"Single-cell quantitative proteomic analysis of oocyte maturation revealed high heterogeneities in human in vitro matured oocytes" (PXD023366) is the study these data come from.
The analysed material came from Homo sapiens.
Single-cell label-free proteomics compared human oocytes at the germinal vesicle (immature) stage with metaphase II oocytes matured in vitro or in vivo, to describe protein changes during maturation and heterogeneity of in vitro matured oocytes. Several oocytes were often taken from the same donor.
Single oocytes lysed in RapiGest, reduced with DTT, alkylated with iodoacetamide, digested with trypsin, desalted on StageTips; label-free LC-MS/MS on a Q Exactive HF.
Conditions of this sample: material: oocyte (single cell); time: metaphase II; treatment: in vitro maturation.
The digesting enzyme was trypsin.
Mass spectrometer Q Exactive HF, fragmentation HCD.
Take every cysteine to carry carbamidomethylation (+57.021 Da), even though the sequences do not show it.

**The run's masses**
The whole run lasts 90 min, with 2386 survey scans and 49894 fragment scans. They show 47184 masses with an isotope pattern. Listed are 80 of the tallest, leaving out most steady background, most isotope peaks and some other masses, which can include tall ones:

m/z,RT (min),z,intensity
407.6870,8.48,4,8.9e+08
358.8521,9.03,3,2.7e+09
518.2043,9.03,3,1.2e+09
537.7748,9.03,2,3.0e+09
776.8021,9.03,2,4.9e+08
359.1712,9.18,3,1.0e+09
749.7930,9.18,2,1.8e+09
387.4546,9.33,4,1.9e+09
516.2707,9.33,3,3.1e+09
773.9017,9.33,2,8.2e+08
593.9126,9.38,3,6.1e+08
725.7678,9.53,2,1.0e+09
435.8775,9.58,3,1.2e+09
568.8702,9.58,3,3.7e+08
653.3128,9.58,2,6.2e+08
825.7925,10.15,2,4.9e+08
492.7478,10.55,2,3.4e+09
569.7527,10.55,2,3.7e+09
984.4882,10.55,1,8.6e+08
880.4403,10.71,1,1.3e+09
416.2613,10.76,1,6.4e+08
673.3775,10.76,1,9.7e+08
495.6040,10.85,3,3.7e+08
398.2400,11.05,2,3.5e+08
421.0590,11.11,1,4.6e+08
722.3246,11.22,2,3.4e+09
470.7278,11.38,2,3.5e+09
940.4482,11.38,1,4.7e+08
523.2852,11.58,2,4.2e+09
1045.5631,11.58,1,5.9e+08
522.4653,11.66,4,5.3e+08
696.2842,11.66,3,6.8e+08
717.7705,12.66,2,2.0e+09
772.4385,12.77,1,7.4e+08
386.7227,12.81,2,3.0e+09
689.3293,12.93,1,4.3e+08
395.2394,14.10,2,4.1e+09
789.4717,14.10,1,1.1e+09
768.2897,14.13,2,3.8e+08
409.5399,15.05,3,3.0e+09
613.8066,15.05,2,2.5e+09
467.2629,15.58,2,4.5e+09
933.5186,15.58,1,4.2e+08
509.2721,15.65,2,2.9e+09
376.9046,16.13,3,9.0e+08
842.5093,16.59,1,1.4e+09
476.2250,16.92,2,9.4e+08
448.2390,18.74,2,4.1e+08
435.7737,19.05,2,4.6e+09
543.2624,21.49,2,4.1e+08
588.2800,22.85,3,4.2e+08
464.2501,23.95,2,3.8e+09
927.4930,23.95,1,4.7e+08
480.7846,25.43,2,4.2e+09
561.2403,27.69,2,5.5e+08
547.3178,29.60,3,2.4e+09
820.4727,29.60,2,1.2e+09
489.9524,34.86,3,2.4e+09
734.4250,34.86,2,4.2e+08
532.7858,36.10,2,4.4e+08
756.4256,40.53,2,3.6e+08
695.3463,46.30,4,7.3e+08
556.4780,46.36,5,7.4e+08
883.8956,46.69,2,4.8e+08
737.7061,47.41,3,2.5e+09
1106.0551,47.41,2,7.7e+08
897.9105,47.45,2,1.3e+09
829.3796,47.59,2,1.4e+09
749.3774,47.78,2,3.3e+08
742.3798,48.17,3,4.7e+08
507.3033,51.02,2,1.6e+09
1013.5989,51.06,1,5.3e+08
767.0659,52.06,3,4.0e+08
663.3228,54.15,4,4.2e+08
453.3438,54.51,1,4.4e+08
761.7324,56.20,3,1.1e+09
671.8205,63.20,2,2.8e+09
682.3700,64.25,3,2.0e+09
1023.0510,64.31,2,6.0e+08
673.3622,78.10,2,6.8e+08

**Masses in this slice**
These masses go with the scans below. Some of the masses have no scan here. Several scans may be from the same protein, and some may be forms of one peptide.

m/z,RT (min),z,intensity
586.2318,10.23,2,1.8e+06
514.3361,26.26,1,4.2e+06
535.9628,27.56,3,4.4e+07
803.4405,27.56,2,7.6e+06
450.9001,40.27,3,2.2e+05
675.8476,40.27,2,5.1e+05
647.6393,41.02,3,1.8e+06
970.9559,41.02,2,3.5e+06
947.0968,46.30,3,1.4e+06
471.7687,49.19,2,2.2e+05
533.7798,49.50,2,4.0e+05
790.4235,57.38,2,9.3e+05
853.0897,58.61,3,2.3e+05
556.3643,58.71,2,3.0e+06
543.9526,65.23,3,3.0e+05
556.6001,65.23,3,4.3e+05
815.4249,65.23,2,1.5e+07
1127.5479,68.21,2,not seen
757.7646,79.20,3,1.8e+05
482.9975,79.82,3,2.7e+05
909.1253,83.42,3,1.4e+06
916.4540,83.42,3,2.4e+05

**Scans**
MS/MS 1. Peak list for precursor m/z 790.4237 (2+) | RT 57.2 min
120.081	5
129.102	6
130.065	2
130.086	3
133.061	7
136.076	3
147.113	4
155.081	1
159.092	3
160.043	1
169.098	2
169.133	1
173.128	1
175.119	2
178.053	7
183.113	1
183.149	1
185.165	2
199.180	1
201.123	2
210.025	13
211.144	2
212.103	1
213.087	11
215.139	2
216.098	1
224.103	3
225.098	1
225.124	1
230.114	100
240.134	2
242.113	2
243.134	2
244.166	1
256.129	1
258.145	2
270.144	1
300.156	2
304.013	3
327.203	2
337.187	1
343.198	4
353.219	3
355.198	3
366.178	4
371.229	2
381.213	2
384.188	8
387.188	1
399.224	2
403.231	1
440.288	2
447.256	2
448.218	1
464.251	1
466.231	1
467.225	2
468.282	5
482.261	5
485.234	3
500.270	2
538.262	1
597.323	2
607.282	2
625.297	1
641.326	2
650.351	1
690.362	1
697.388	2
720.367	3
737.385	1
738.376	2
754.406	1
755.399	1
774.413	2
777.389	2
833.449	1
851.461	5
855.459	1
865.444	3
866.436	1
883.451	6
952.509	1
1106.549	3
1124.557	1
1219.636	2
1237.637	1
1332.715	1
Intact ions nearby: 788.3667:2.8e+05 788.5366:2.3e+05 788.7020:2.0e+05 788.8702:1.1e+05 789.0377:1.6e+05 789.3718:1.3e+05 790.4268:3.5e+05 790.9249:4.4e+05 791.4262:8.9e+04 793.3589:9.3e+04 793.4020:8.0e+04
Interpreted peaks: 133.061 -> y1 +N, 230.114 -> y2 +P, 343.198 -> y3 +I, 697.388 -> y7, 243.134 -> b2 +EI, 300.156 -> b3 +G, 399.224 -> b4 +V, 500.270 -> b5 +T, 597.323 -> b6 +P, 755.399 -> b8 +AS, 883.451 -> b9 +Q, 1124.557 -> b12 +PGS, 1237.637 -> b13 +I, 212.103 -> y2-H2O, 213.087 -> y2-NH3, 225.124 -> b2-H2O, 381.213 -> b4-H2O, 482.261 -> b5-H2O, 650.351 -> b7-H2O, 737.385 -> b8-H2O, 865.444 -> b9-H2O, 1106.549 -> b12-H2O, 1219.636 -> b13-H2O, 1332.715 -> b14-H2O, 215.139 -> a2, 371.229 -> a4, 855.459 -> a9, 155.081 -> internal-PG, 169.098 -> internal-PA, 173.128 -> internal-VT-CO, 183.113 -> internal-VT-H2O, 183.149 -> internal-IP-CO, 201.123 -> internal-VT, 211.144 -> internal-IP, 216.098 -> internal-SQ, 224.103 -> internal-PGS-H2O, 240.134 -> internal-GVT-H2O, 242.113 -> internal-PGS, 256.129 -> internal-PAS, 258.145 -> internal-GVT, 270.144 -> internal-TPA, 355.198 -> internal-GVTP, 384.188 -> internal-PASQ, 468.282 -> internal-PGSII, 538.262 -> internal-PASQPG
Likeliest peptide: EIGVTPASQPGSIIPN
Reliability: 99%
Source protein: NACHT, LRR and PYD domains-containing protein 11 (NLRP11, P59045)

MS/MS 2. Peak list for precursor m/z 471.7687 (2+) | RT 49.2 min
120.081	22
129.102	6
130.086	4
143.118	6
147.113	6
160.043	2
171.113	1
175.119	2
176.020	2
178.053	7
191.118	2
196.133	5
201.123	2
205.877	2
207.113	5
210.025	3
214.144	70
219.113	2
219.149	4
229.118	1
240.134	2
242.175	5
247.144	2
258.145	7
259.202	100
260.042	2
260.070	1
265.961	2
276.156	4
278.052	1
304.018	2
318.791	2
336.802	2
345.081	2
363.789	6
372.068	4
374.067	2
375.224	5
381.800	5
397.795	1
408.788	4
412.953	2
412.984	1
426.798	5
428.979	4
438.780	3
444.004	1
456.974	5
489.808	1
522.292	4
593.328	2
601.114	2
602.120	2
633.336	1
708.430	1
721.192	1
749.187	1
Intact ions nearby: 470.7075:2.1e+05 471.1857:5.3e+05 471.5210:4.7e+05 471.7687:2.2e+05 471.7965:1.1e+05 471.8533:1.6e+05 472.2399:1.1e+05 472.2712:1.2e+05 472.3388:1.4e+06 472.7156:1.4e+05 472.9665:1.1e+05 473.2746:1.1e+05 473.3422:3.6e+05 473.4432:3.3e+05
Interpreted peaks: 147.113 -> y1 +K, 708.430 -> y6, 129.102 -> y1-H2O, 130.086 -> y1-NH3, 207.113 -> a2, 120.081 -> Imm-F
Likeliest peptide: SFTLISFK
Reliability: 90%
Source protein: Carnitine O-palmitoyltransferase 1, muscle isoform (CPT1B, Q92523)

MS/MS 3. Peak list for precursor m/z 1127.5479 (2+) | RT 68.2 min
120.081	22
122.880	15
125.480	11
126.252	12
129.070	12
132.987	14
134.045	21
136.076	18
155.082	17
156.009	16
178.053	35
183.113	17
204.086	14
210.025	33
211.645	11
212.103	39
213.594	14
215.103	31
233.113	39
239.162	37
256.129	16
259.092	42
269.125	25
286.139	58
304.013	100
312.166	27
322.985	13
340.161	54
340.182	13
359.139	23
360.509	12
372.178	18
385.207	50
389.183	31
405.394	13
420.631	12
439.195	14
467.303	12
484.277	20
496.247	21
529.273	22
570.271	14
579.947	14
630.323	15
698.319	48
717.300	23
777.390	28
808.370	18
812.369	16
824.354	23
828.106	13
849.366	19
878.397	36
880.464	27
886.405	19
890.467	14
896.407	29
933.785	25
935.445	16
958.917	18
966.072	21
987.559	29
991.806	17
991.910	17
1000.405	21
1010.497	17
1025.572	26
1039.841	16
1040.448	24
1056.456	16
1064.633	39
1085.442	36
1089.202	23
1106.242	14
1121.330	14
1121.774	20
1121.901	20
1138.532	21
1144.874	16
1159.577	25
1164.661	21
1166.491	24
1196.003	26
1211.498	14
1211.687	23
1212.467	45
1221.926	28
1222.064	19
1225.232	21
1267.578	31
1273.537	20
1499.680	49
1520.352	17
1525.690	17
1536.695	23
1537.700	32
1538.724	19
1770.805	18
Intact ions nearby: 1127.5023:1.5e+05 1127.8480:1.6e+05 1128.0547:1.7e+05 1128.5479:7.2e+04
Interpreted peaks: 529.273 -> y4, 630.323 -> y5 +T, 880.464 -> y7 +HL, 1536.695 -> y12, 812.369 -> y13^2 +S, 1770.805 -> y14 +F, 935.445 -> y15^2 +V, 215.103 -> b2 +DV, 286.139 -> b3 +A, 385.207 -> b4 +V, 484.277 -> b5 +V, 120.081 -> Imm-F, 1537.700 -> y12 M+1
Likeliest peptide: DVAVVFSPEEWDHLTPEQR
Reliability: 90%
Source protein: Zinc finger protein 840 (ZNF840P, A6NDX5)

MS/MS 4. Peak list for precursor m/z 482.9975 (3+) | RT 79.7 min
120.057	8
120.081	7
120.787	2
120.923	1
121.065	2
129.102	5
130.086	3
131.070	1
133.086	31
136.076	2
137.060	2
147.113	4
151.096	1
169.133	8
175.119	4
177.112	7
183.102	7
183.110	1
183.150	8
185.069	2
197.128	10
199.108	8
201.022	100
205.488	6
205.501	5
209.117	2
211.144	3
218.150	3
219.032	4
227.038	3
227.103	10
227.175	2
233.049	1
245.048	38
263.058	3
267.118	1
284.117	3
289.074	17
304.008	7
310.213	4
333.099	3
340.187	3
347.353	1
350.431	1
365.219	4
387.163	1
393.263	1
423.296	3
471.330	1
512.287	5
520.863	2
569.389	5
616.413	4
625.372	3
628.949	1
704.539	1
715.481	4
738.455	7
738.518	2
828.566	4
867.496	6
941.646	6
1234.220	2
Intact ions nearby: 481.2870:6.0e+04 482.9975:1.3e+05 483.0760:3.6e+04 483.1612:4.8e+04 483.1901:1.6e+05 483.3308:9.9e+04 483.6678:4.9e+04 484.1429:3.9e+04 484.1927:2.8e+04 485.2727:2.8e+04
Interpreted peaks: 175.119 -> y1 +R, 616.413 -> y5, 715.481 -> y6 +V, 828.566 -> y7 +L, 941.646 -> y8 +L, 471.330 -> y8^2, 520.863 -> y9^2 +V, 569.389 -> y10^2 +P, 197.128 -> b2 +VP, 310.213 -> b3 +I, 169.133 -> a2
Likeliest peptide: VPIPVLLVSLLKR
Reliability: 90%
Source protein: NACHT, LRR and PYD domains-containing protein 11 (NLRP11, P59045)

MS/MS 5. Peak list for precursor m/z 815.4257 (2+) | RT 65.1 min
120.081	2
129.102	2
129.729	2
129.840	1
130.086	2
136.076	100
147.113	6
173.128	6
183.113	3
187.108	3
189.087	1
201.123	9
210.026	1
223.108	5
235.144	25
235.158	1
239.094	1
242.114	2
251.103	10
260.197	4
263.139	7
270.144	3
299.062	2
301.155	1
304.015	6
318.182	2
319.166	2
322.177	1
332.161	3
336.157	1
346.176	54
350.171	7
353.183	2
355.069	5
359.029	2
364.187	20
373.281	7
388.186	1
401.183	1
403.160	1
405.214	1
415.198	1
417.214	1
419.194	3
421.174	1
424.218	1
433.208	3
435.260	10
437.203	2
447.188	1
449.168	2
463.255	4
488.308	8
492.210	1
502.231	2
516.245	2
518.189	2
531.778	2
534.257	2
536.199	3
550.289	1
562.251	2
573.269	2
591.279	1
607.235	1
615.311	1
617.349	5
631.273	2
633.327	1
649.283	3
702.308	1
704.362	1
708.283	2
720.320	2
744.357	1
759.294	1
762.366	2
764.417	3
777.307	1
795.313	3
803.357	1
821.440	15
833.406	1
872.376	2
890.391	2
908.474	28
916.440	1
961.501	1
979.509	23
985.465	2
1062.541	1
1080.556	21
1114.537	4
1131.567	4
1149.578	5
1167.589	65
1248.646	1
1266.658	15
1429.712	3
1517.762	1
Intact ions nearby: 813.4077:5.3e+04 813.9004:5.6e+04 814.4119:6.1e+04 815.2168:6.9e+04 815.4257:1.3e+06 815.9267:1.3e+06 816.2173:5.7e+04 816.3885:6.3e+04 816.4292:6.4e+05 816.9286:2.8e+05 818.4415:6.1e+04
Interpreted peaks: 147.113 -> y1 +K, 260.197 -> y2 +L, 373.281 -> y3 +L, 488.308 -> y4 +D, 617.349 -> y5 +E, 764.417 -> y6 +F, 821.440 -> y7 +G, 908.474 -> y8 +S, 979.509 -> y9 +A, 1080.556 -> y10 +T, 1167.589 -> y11 +S, 1266.658 -> y12 +V, 1429.712 -> y13 +Y, 201.123 -> b2 +LS, 364.187 -> b3 +Y, 463.255 -> b4 +V, 550.289 -> b5 +S, 129.102 -> y1-H2O, 130.086 -> y1-NH3, 961.501 -> y9-H2O, 1062.541 -> y10-H2O, 531.778 -> y10-H2O^2, 1149.578 -> y11-H2O, 1248.646 -> y12-H2O, 183.113 -> b2-H2O, 346.176 -> b3-H2O, 633.327 -> b6-H2O, 704.362 -> b7-H2O, 173.128 -> a2, 435.260 -> a4, 187.108 -> internal-VS, 189.087 -> internal-ST, 223.108 -> internal-SY-CO, 235.144 -> internal-YV-CO, 251.103 -> internal-SY, 263.139 -> internal-YV, 332.161 -> internal-SYV-H2O, 350.171 -> internal-SYV, 421.174 -> internal-SGFE, 437.203 -> internal-SYVS, 449.168 -> internal-GFED, 120.081 -> Imm-F, 136.076 -> Imm-Y
Likeliest peptide: LSYVSTASGFEDLLK
Reliability: 99%
Source protein: NACHT, LRR and PYD domains-containing protein 11 (NLRP11, P59045)

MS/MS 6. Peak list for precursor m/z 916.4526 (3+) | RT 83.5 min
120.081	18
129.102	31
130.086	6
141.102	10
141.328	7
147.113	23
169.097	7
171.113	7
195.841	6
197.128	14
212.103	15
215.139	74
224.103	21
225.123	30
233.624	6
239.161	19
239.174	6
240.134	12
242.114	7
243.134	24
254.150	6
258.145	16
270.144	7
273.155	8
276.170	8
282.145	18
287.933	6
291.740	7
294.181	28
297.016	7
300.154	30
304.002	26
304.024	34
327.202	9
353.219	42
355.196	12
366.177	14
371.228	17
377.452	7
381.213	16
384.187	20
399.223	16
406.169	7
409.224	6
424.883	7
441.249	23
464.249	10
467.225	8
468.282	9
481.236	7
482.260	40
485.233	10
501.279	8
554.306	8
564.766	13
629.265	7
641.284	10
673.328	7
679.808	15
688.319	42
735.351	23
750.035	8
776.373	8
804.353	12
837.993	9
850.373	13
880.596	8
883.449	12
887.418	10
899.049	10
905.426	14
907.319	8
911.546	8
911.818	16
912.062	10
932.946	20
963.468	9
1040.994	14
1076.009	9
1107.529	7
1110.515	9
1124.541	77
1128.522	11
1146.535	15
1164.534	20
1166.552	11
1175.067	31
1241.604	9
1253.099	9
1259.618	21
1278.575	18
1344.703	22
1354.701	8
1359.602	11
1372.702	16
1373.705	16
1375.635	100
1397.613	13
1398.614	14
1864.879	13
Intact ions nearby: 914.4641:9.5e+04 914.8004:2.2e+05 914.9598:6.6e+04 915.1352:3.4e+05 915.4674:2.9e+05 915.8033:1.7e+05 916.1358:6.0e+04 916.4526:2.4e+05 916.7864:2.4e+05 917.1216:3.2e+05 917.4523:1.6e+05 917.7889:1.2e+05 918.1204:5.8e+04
Interpreted peaks: no assignments
Likeliest peptide: none found

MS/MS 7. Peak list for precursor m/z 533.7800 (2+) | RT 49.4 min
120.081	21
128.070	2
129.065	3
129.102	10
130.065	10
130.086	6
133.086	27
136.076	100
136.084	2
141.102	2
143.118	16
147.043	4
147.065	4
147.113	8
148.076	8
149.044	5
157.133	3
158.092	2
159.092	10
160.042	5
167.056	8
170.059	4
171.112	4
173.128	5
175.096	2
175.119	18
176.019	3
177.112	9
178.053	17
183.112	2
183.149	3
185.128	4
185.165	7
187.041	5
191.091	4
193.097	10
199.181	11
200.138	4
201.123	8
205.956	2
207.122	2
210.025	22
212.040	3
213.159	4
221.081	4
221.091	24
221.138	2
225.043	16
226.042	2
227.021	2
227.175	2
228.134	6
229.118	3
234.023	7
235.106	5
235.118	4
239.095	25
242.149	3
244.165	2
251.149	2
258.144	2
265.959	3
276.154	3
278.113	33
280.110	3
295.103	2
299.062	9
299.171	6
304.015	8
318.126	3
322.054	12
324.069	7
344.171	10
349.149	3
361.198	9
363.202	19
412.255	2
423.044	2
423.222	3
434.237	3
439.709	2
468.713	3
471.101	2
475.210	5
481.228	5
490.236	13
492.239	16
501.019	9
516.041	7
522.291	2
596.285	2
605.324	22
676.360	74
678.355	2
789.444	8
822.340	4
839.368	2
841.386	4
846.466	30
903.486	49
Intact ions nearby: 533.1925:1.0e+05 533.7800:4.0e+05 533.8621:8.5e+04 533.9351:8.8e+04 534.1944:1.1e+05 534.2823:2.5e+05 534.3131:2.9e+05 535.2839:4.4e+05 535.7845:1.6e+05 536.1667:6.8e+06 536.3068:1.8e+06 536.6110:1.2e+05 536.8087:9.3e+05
Interpreted peaks: 175.119 -> y1 +R, 361.198 -> y2 +W, 492.239 -> y3 +M, 605.324 -> y4 +L, 676.360 -> y5 +A, 789.444 -> y6 +I, 846.466 -> y7 +G, 903.486 -> y8 +G, 221.091 -> b2 +YG, 278.113 -> b3 +G, 158.092 -> y1-NH3, 344.171 -> y2-NH3, 475.210 -> y3-NH3, 193.097 -> a2, 143.118 -> internal-GI-CO, 157.133 -> internal-IA-CO, 171.112 -> internal-GI, 185.128 -> internal-IA, 228.134 -> internal-GGI, 242.149 -> internal-GIA, 299.171 -> internal-GGIA, 318.126 -> internal-MW, 136.076 -> Imm-Y, 159.092 -> Imm-W
Likeliest peptide: YGGIALMWR
Reliability: 99%
Source protein: 6-phosphogluconate dehydrogenase, decarboxylating (PGD, P52209)

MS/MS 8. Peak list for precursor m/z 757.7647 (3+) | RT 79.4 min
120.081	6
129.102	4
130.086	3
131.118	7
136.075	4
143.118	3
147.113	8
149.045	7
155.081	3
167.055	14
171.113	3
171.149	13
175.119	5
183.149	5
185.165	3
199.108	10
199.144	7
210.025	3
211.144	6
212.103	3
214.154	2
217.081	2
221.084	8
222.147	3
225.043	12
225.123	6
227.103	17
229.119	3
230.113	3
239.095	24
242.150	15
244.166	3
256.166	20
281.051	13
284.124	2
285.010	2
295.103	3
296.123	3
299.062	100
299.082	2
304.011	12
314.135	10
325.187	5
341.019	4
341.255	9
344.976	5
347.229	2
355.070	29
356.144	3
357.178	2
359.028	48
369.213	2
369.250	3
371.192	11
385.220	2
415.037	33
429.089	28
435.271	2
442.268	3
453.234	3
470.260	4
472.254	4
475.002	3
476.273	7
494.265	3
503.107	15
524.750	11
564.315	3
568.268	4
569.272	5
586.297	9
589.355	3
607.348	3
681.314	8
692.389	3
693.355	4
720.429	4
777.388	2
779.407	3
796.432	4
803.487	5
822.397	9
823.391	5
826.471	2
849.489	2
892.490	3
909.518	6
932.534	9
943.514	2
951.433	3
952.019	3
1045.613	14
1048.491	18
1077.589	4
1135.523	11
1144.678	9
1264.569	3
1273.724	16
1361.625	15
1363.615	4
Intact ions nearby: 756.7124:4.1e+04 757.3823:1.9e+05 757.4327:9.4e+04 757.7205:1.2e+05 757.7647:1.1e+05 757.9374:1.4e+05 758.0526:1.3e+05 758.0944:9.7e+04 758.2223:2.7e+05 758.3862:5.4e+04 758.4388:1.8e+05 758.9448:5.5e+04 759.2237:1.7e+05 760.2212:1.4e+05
Interpreted peaks: 147.113 -> y1 +K, 347.229 -> y3 +TV, 494.265 -> y4 +M[Oxidation], 607.348 -> y5 +L, 720.429 -> y6 +L, 1077.589 -> y9 +TQQ, 952.019 -> y17^2, 199.144 -> b2 +VV, 256.166 -> b3 +G, 369.250 -> b4 +L, 129.102 -> y1-H2O, 130.086 -> y1-NH3, 171.149 -> a2, 341.255 -> a4
Likeliest peptide: VVGLPLTGLN[Deamidated]TQTQQLLM[Oxidation]TVK
Reliability: 40%
Alternatives: VVGLPLTGLNTQTQQLLM[Oxidation]TVK picked at isotope +1 (prob. 40%); other (prob. 20%)
Source protein: NACHT, LRR and PYD domains-containing protein 11 (NLRP11, P59045)

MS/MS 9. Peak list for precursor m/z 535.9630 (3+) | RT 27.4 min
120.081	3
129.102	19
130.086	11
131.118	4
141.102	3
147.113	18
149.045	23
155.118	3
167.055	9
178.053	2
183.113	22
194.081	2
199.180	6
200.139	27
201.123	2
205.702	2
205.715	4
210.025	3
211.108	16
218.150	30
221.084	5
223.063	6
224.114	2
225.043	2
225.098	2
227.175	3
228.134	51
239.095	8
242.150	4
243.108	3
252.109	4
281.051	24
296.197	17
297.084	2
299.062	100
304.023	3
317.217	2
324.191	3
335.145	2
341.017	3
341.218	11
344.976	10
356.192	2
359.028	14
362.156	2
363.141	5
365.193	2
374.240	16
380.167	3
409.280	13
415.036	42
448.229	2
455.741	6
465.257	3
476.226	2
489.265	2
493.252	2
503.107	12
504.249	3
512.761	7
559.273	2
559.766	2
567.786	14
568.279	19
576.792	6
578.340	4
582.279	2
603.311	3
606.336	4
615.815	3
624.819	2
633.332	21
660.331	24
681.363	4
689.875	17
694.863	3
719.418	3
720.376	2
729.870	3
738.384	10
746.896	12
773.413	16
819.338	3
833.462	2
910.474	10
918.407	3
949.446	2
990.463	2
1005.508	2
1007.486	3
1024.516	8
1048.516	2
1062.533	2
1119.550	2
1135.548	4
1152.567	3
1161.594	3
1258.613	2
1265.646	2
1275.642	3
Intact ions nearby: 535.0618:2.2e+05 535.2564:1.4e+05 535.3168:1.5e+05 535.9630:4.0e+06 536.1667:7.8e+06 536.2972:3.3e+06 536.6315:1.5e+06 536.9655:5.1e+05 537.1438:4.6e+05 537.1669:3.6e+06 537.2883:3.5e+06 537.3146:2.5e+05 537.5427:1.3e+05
Interpreted peaks: 147.113 -> y1 +K, 218.150 -> y2 +A, 317.217 -> y3 +V, 374.240 -> y4 +G, 489.265 -> y5 +D, 603.311 -> y6 +N, 660.331 -> y7 +G, 773.413 -> y8 +L, 910.474 -> y9 +H, 455.741 -> y9^2, 1024.516 -> y10 +N, 512.761 -> y10^2, 1152.567 -> y11 +Q, 576.792 -> y11^2, 633.332 -> y12^2 +L, 689.875 -> y13^2 +L, 746.896 -> y14^2 +N, 228.134 -> b2 +LN, 341.218 -> b3 +L, 833.462 -> b7, 694.863 -> b13^2, 129.102 -> y1-H2O, 130.086 -> y1-NH3, 201.123 -> y2-NH3, 1007.486 -> y10-NH3, 504.249 -> y10-NH3^2, 1135.548 -> y11-NH3, 567.786 -> y11-H2O^2, 568.279 -> y11-NH3^2, 624.819 -> y12-NH3^2, 681.363 -> y13-NH3^2, 738.384 -> y14-NH3^2, 211.108 -> b2-NH3, 324.191 -> b3-NH3, 200.139 -> a2, 199.180 -> internal-LL-CO, 224.114 -> internal-NH-CO, 227.175 -> internal-LL, 242.150 -> internal-LQ, 243.108 -> internal-QN, 252.109 -> internal-NH, 356.192 -> internal-LQN, 365.193 -> internal-NHL, 380.167 -> internal-QNH, 493.252 -> internal-LQNH
Likeliest peptide: LNLLQNHLGNDGVAK
Reliability: 99%
Source protein: NACHT, LRR and PYD domains-containing protein 11 (NLRP11, P59045)

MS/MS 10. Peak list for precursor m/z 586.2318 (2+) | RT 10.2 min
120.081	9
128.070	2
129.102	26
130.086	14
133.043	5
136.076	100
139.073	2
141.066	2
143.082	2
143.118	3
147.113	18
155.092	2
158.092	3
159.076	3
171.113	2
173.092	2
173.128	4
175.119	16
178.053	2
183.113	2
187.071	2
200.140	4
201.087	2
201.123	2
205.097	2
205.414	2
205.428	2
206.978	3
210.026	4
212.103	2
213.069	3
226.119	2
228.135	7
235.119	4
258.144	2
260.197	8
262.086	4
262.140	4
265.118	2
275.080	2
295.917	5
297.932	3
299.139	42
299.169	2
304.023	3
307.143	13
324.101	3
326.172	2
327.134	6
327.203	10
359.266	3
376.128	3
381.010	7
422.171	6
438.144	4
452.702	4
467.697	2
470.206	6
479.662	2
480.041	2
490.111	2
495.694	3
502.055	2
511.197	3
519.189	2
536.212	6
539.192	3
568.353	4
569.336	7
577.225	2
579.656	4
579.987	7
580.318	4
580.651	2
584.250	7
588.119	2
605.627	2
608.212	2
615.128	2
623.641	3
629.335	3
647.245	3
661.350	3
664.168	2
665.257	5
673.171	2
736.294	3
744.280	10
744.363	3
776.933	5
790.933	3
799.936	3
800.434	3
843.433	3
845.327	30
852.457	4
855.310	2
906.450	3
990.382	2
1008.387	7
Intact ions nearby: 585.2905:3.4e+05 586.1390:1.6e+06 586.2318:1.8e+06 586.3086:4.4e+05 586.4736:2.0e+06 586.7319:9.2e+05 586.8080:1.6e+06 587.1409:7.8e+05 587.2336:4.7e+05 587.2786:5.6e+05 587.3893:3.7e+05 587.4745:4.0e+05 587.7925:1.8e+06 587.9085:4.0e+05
Interpreted peaks: 147.113 -> y1 +K, 307.143 -> y2 +C, 470.206 -> y3 +Y, 584.250 -> y4 +N, 744.280 -> y5 +C, 845.327 -> y6 +T, 1008.387 -> y7 +Y, 327.134 -> b2 +YY, 129.102 -> y1-H2O, 130.086 -> y1-NH3, 990.382 -> y7-H2O, 495.694 -> y7-H2O^2, 299.139 -> a2, 577.225 -> precursor-H2O^2, 262.086 -> internal-TC, 265.118 -> internal-YT, 275.080 -> internal-CN, 324.101 -> internal-YC, 376.128 -> internal-TCN, 438.144 -> internal-CNY, 539.192 -> internal-YTCN, 133.043 -> Imm-C(cam), 136.076 -> Imm-Y
Likeliest peptide: YYTCNYCK
Reliability: 99%
Source protein: Zinc finger protein 840 (ZNF840P, A6NDX5)

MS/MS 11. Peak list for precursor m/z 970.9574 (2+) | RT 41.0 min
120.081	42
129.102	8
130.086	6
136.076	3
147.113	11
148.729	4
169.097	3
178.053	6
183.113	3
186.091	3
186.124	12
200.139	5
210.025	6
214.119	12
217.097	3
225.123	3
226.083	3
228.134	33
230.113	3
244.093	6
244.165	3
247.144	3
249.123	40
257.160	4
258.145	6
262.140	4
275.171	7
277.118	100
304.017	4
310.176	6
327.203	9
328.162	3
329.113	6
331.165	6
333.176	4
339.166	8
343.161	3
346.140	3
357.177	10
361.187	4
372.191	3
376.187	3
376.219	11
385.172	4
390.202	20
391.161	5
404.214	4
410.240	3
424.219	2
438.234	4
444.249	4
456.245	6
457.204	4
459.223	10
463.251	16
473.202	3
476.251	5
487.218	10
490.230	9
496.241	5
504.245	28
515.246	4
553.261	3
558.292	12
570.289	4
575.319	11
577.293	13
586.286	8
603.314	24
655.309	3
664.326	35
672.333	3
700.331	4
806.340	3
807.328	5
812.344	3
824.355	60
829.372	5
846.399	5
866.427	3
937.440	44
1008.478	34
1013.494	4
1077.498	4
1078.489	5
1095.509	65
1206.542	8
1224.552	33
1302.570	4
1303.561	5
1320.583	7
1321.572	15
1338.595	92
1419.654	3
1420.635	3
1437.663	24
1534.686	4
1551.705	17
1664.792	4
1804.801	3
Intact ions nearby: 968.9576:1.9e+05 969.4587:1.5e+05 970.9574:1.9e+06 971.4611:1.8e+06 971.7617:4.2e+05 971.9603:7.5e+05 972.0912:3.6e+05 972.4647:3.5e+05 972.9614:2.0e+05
Interpreted peaks: 147.113 -> y1 +K, 275.171 -> y2 +Q, 376.219 -> y3 +T, 463.251 -> y4 +S, 577.293 -> y5 +N, 664.326 -> y6 +S, 824.355 -> y7 +C, 937.440 -> y8 +L, 1008.478 -> y9 +A, 1095.509 -> y10 +S, 1224.552 -> y11 +E, 1338.595 -> y12 +N, 1437.663 -> y13 +V, 1551.705 -> y14 +N, 1664.792 -> y15 +L, 277.118 -> b2 +FE, 390.202 -> b3 +L, 504.245 -> b4 +N, 603.314 -> b5 +V, 846.399 -> b7 +NE, 129.102 -> y1-H2O, 130.086 -> y1-NH3, 257.160 -> y2-H2O, 258.145 -> y2-NH3, 806.340 -> y7-H2O, 807.328 -> y7-NH3, 1077.498 -> y10-H2O, 1078.489 -> y10-NH3, 1206.542 -> y11-H2O, 1320.583 -> y12-H2O, 1321.572 -> y12-NH3, 1419.654 -> y13-H2O, 1420.635 -> y13-NH3, 1534.686 -> y14-NH3, 372.191 -> b3-H2O, 487.218 -> b4-NH3, 586.286 -> b5-NH3, 700.331 -> b6-NH3, 829.372 -> b7-NH3, 249.123 -> a2, 476.251 -> a4, 575.319 -> a5, 186.124 -> internal-NV-CO, 200.139 -> internal-LN-CO, 214.119 -> internal-NV, 226.083 -> internal-NE-H2O, 228.134 -> internal-LN, 230.113 -> internal-TQ, 244.093 -> internal-NE, 327.203 -> internal-LNV, 328.162 -> internal-NVN, 339.166 -> internal-ELN-H2O, 343.161 -> internal-VNE, 357.177 -> internal-ELN, 456.245 -> internal-ELNV, 457.204 -> internal-NVNE, 120.081 -> Imm-F
Likeliest peptide: FELNVNESALCSNSTQK
Reliability: 99%
Source protein: NACHT, LRR and PYD domains-containing protein 11 (NLRP11, P59045)

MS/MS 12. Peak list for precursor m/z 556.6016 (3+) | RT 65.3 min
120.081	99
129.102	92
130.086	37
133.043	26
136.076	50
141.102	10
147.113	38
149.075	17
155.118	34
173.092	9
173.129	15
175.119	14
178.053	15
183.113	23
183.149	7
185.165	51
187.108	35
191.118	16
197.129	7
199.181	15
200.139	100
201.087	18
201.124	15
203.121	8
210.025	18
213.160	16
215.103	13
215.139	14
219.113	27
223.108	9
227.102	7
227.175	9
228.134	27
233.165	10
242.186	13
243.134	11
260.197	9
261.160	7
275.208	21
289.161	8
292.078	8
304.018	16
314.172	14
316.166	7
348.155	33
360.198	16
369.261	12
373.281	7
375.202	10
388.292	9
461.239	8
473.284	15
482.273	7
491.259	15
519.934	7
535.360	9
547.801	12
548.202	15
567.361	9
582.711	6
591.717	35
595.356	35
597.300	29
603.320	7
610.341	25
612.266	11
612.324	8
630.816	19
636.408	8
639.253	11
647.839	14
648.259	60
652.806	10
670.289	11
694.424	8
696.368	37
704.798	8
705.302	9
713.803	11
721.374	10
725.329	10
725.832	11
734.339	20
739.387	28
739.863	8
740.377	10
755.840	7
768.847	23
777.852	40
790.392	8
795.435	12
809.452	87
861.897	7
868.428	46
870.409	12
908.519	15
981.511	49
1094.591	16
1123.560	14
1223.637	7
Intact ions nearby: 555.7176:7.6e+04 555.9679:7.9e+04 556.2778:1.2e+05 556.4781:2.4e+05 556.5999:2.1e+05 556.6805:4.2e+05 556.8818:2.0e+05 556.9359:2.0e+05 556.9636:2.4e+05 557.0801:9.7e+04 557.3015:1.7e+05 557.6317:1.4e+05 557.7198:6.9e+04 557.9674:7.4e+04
Interpreted peaks: 147.113 -> y1 +K, 260.197 -> y2 +L, 373.281 -> y3 +L, 652.806 -> y12^2, 734.339 -> y13^2 +Y, 777.852 -> y14^2 +S, 201.124 -> b2 +LS, 129.102 -> y1-H2O, 130.086 -> y1-NH3, 242.186 -> y2-H2O, 725.329 -> y13-H2O^2, 725.832 -> y13-NH3^2, 768.847 -> y14-H2O^2, 183.113 -> b2-H2O, 173.129 -> a2, 120.081 -> Imm-F, 136.076 -> Imm-Y
Likeliest peptide: LSYVSTASGFEDLLK plus a calcium ion in place of two protons (+37.947 Da), site not determined
Reliability: 40%
Alternatives: other (prob. 60%)
Source protein: NACHT, LRR and PYD domains-containing protein 11 (NLRP11, P59045), if the peptide is right

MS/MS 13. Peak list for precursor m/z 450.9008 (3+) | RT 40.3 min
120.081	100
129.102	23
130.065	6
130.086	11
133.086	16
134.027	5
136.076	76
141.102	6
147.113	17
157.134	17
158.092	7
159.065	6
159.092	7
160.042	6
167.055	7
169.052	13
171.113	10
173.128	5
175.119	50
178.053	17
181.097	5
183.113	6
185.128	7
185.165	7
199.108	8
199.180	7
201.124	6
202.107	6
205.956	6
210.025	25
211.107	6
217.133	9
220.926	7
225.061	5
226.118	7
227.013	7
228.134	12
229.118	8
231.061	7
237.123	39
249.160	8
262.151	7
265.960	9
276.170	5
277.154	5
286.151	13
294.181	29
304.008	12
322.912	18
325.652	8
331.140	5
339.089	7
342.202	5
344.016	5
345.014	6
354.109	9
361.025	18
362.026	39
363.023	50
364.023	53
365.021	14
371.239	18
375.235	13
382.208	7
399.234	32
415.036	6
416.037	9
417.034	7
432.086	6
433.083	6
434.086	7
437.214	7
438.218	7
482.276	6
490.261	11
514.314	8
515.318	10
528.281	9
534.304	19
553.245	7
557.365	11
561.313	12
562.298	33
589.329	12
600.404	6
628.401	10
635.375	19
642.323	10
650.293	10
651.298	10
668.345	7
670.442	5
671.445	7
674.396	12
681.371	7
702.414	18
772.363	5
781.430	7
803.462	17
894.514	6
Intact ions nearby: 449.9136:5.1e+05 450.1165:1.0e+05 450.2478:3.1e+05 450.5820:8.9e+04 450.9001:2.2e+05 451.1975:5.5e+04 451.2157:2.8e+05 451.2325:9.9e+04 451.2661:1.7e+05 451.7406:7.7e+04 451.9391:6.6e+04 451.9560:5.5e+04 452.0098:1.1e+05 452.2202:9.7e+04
Interpreted peaks: 147.113 -> y1 +K, 294.181 -> y2 +F, 528.281 -> y4 +SF, 642.323 -> y5 +N, 286.151 -> b2 +RE, 399.234 -> b3 +I, 562.298 -> b4 +Y, 129.102 -> y1-H2O, 130.086 -> y1-NH3, 276.170 -> y2-H2O, 277.154 -> y2-NH3, 772.363 -> y6-NH3, 382.208 -> b3-NH3, 371.239 -> a3, 534.304 -> a4, 120.081 -> Imm-F, 136.076 -> Imm-Y
Likeliest peptide: REIYFNSFFK
Reliability: 99%
Source protein: NACHT, LRR and PYD domains-containing protein 11 (NLRP11, P59045)

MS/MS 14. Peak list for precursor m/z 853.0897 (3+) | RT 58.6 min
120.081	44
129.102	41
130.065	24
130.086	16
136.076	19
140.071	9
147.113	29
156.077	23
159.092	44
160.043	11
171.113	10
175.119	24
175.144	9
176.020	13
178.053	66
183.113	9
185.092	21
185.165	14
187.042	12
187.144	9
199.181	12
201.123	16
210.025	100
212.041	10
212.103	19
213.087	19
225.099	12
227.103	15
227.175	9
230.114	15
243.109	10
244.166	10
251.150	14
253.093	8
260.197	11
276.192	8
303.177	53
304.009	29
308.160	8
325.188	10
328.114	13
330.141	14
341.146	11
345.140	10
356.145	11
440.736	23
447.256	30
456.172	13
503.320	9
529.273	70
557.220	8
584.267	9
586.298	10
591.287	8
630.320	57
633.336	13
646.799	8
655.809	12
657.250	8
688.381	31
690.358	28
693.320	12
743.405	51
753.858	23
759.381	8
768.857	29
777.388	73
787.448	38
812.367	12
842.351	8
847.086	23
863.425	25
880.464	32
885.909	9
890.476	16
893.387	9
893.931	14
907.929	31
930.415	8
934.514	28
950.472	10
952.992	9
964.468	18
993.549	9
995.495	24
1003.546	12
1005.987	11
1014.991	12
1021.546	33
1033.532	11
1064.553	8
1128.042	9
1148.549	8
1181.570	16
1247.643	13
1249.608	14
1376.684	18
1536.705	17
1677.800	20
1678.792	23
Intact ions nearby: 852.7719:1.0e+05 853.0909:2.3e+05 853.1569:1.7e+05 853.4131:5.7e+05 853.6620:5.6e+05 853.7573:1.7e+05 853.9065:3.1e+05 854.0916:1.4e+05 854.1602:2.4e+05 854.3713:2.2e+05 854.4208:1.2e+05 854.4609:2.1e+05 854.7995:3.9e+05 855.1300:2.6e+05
Against scan 3, this peptide measures about 303.17 Da heavier. Shared peaks include that scan's y4, y5, y7, y12 and y13^2. Moved by the same mass: that scan's b4 to 688.381 (b6 here), b5 to 787.448 (b7 here).
Interpreted peaks: 175.119 -> y1 +R, 303.177 -> y2 +Q, 529.273 -> y4 +PE, 630.320 -> y5 +T, 743.405 -> y6 +L, 880.464 -> y7 +H, 440.736 -> y7^2, 995.495 -> y8 +D, 1181.570 -> y9 +W, 591.287 -> y9^2, 655.809 -> y10^2 +E, 1536.705 -> y12 +PE, 768.857 -> y12^2, 812.367 -> y13^2 +S, 885.909 -> y14^2 +F, 688.381 -> b6, 787.448 -> b7 +V, 934.514 -> b8 +F, 1021.546 -> b9 +S, 1247.643 -> b11 +PE, 1376.684 -> b12 +E, 1677.800 -> b14 +WD, 907.929 -> b15^2 +H, 964.468 -> b16^2 +L, 1014.991 -> b17^2 +T, 1128.042 -> b19^2 +PE, 646.799 -> y10-H2O^2, 1005.987 -> b17-H2O^2, 993.549 -> a9, 847.086 -> precursor-H2O^3, 171.113 -> internal-VA, 185.092 -> internal-SP, 225.099 -> internal-DH-CO, 227.103 -> internal-PE, 251.150 -> internal-HL, 253.093 -> internal-DH, 356.145 -> internal-PEE, 657.250 -> internal-PEEWD, 120.081 -> Imm-F, 159.092 -> Imm-W, 1678.792 -> b14 M+1
Likeliest peptide: FRDVAVVFSPEEWDHLTPEQR
Reliability: 99%
Source protein: Zinc finger protein 840 (ZNF840P, A6NDX5)

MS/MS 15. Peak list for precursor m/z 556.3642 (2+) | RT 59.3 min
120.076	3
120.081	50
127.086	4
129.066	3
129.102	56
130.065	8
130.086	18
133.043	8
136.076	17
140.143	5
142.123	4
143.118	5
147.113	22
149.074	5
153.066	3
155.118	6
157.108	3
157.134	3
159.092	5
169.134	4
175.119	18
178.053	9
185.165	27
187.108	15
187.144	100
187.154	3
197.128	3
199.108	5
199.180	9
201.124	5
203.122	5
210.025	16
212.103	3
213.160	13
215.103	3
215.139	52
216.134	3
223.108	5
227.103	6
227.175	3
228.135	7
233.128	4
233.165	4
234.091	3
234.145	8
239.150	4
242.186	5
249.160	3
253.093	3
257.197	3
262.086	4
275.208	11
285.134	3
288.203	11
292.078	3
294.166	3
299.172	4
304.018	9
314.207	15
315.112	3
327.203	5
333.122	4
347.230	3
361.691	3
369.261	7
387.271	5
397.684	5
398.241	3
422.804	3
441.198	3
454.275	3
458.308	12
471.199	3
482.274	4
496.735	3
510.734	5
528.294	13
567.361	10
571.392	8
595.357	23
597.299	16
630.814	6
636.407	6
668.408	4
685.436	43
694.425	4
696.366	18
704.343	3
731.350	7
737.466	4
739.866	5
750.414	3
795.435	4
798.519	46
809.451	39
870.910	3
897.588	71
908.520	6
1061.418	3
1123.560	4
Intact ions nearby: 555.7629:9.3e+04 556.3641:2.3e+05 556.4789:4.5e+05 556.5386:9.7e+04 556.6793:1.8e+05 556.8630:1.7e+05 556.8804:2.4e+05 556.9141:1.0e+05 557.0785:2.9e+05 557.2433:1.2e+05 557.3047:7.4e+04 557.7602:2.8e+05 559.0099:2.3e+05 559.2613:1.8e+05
Interpreted peaks: 175.119 -> y1 +R, 288.203 -> y2 +L, 387.271 -> y3 +V, 458.308 -> y4 +A, 571.392 -> y5 +L, 685.436 -> y6 +N, 798.519 -> y7 +I, 897.588 -> y8 +V, 215.139 -> b2 +TI, 314.207 -> b3 +V, 157.108 -> y1-H2O, 668.408 -> y6-NH3, 197.128 -> b2-H2O, 636.407 -> b6-H2O, 187.144 -> a2, 299.172 -> internal-NLA, 327.203 -> internal-VIN, 398.241 -> internal-NLAV
Likeliest peptide: TIVINLAVLR
Reliability: 99%
Source protein: NACHT, LRR and PYD domains-containing protein 11 (NLRP11, P59045)
Likely also present: LVRPEVDVMCTAFHDNEETFLKK [z=5] - 147.113 -> y1, 213.160 -> b2, 275.208 -> y2, 369.261 -> b3, 595.357 -> b5, 694.425 -> b6, 809.451 -> b7, 908.520 -> b8, 1123.560 -> y9

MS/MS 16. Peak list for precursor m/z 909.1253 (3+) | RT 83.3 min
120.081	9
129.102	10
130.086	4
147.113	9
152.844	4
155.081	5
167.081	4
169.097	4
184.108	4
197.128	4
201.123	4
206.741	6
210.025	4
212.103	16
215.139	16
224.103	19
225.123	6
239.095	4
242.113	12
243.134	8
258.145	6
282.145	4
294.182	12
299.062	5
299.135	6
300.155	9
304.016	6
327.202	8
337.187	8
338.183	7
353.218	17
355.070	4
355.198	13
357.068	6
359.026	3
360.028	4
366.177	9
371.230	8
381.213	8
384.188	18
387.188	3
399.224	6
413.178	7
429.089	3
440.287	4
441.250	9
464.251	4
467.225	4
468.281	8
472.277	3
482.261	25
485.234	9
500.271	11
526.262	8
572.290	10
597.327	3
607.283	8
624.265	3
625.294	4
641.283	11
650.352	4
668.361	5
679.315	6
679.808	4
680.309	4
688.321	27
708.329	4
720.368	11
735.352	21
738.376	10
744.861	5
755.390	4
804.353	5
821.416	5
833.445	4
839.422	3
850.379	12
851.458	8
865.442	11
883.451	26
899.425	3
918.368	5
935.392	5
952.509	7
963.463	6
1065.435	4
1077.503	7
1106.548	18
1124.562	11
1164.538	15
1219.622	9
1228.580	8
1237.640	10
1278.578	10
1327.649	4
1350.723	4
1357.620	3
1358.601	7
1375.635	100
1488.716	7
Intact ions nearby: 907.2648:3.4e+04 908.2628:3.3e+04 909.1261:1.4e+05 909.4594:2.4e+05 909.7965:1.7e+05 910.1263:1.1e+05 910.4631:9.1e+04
Compared with scan 1, the neutral mass is about 1145.52 Da heavier. Recurring here: that scan's b3, b4, b5, b6, b8, b9, b12 and b13. Shifted by that mass: that scan's y1 to 1278.578 (y10 here), y2 to 1375.635 (y11 here), y3 to 1488.716 (y12 here).
Interpreted peaks: 147.113 -> y1 +K, 294.182 -> y2 +F, 441.250 -> y3 +F, 572.290 -> y4 +M, 735.352 -> y5 +Y, 850.379 -> y6 +D, 963.463 -> y7 +L, 1077.503 -> y8 +N, 1164.538 -> y9 +S, 1278.578 -> y10 +N, 1375.635 -> y11 +P, 688.321 -> y11^2, 1488.716 -> y12 +I, 744.861 -> y12^2, 243.134 -> b2 +EI, 300.155 -> b3 +G, 399.224 -> b4 +V, 500.271 -> b5 +T, 597.327 -> b6 +P, 668.361 -> b7 +A, 755.390 -> b8 +S, 883.451 -> b9 +Q, 1124.562 -> b12 +PGS, 1237.640 -> b13 +I, 1350.723 -> b14 +I, 129.102 -> y1-H2O, 130.086 -> y1-NH3, 1357.620 -> y11-H2O, 1358.601 -> y11-NH3, 679.315 -> y11-H2O^2, 679.808 -> y11-NH3^2, 225.123 -> b2-H2O, 282.145 -> b3-H2O, 381.213 -> b4-H2O, 482.261 -> b5-H2O, 650.352 -> b7-H2O, 865.442 -> b9-H2O, 1106.548 -> b12-H2O, 1219.622 -> b13-H2O, 215.139 -> a2, 371.230 -> a4, 472.277 -> a5, 155.081 -> internal-PG, 169.097 -> internal-PA, 184.108 -> internal-PN-CO, 201.123 -> internal-VT, 212.103 -> internal-PN, 224.103 -> internal-PGS-H2O, 242.113 -> internal-PGS, 258.145 -> internal-GVT, 299.135 -> internal-PNS, 355.198 -> internal-GVTP, 384.188 -> internal-PASQ, 413.178 -> internal-PNSN, 468.281 -> internal-PGSII, 526.262 -> internal-PNSNL, 120.081 -> Imm-F, 680.309 -> y11-NH3^2 M+1
Likeliest peptide: EIGVTPASQPGSIIPNSNLDYMFFK
Reliability: 99%
Source protein: NACHT, LRR and PYD domains-containing protein 11 (NLRP11, P59045)

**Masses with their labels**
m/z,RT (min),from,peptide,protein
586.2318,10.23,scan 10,YYTCNYCK,ZNF840P
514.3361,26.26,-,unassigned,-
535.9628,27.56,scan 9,LNLLQNHLGNDGVAK,NLRP11
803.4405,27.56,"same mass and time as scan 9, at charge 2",LNLLQNHLGNDGVAK,NLRP11
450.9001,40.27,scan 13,REIYFNSFFK,NLRP11
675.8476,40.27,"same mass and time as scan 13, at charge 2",REIYFNSFFK,NLRP11
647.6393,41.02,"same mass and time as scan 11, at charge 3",FELNVNESALCSNSTQK,NLRP11
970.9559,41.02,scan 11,FELNVNESALCSNSTQK,NLRP11
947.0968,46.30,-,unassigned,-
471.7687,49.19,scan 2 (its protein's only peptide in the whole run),SFTLISFK,CPT1B (rests on one peptide)
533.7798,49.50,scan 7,YGGIALMWR,PGD
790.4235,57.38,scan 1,EIGVTPASQPGSIIPN,NLRP11
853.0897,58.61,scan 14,FRDVAVVFSPEEWDHLTPEQR,ZNF840P
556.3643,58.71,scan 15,TIVINLAVLR,NLRP11
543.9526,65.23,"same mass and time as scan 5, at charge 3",LSYVSTASGFEDLLK,NLRP11
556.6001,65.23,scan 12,"LSYVSTASGFEDLLK plus a calcium ion in place of two protons (+37.947 Da), site not determined (only a guess)","NLRP11, if the peptide is right"
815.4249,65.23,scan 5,LSYVSTASGFEDLLK,NLRP11
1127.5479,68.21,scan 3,DVAVVFSPEEWDHLTPEQR,ZNF840P
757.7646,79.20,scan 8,VVGLPLTGLN[Deamidated]TQTQQLLM[Oxidation]TVK (modification uncertain),NLRP11
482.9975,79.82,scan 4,VPIPVLLVSLLKR,NLRP11
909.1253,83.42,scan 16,EIGVTPASQPGSIIPNSNLDYMFFK,NLRP11
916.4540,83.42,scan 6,unassigned,-

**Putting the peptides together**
- Scans 1, 4, 5, 8, 9, 11, 13, 15 and 16: 9 peptides of NACHT, LRR and PYD domains-containing protein 11 (NLRP11, P59045). These scans cover residues 160-169, 236-265, 305-314, 669-683, 922-936, 950-970 and 990-1014 of its 1033 residues. Scan 12 may belong here too.
- Scans 3, 10 and 14: 3 peptides of Zinc finger protein 840 (ZNF840P, A6NDX5). These scans cover residues 44-64 and 304-311 of its 716 residues.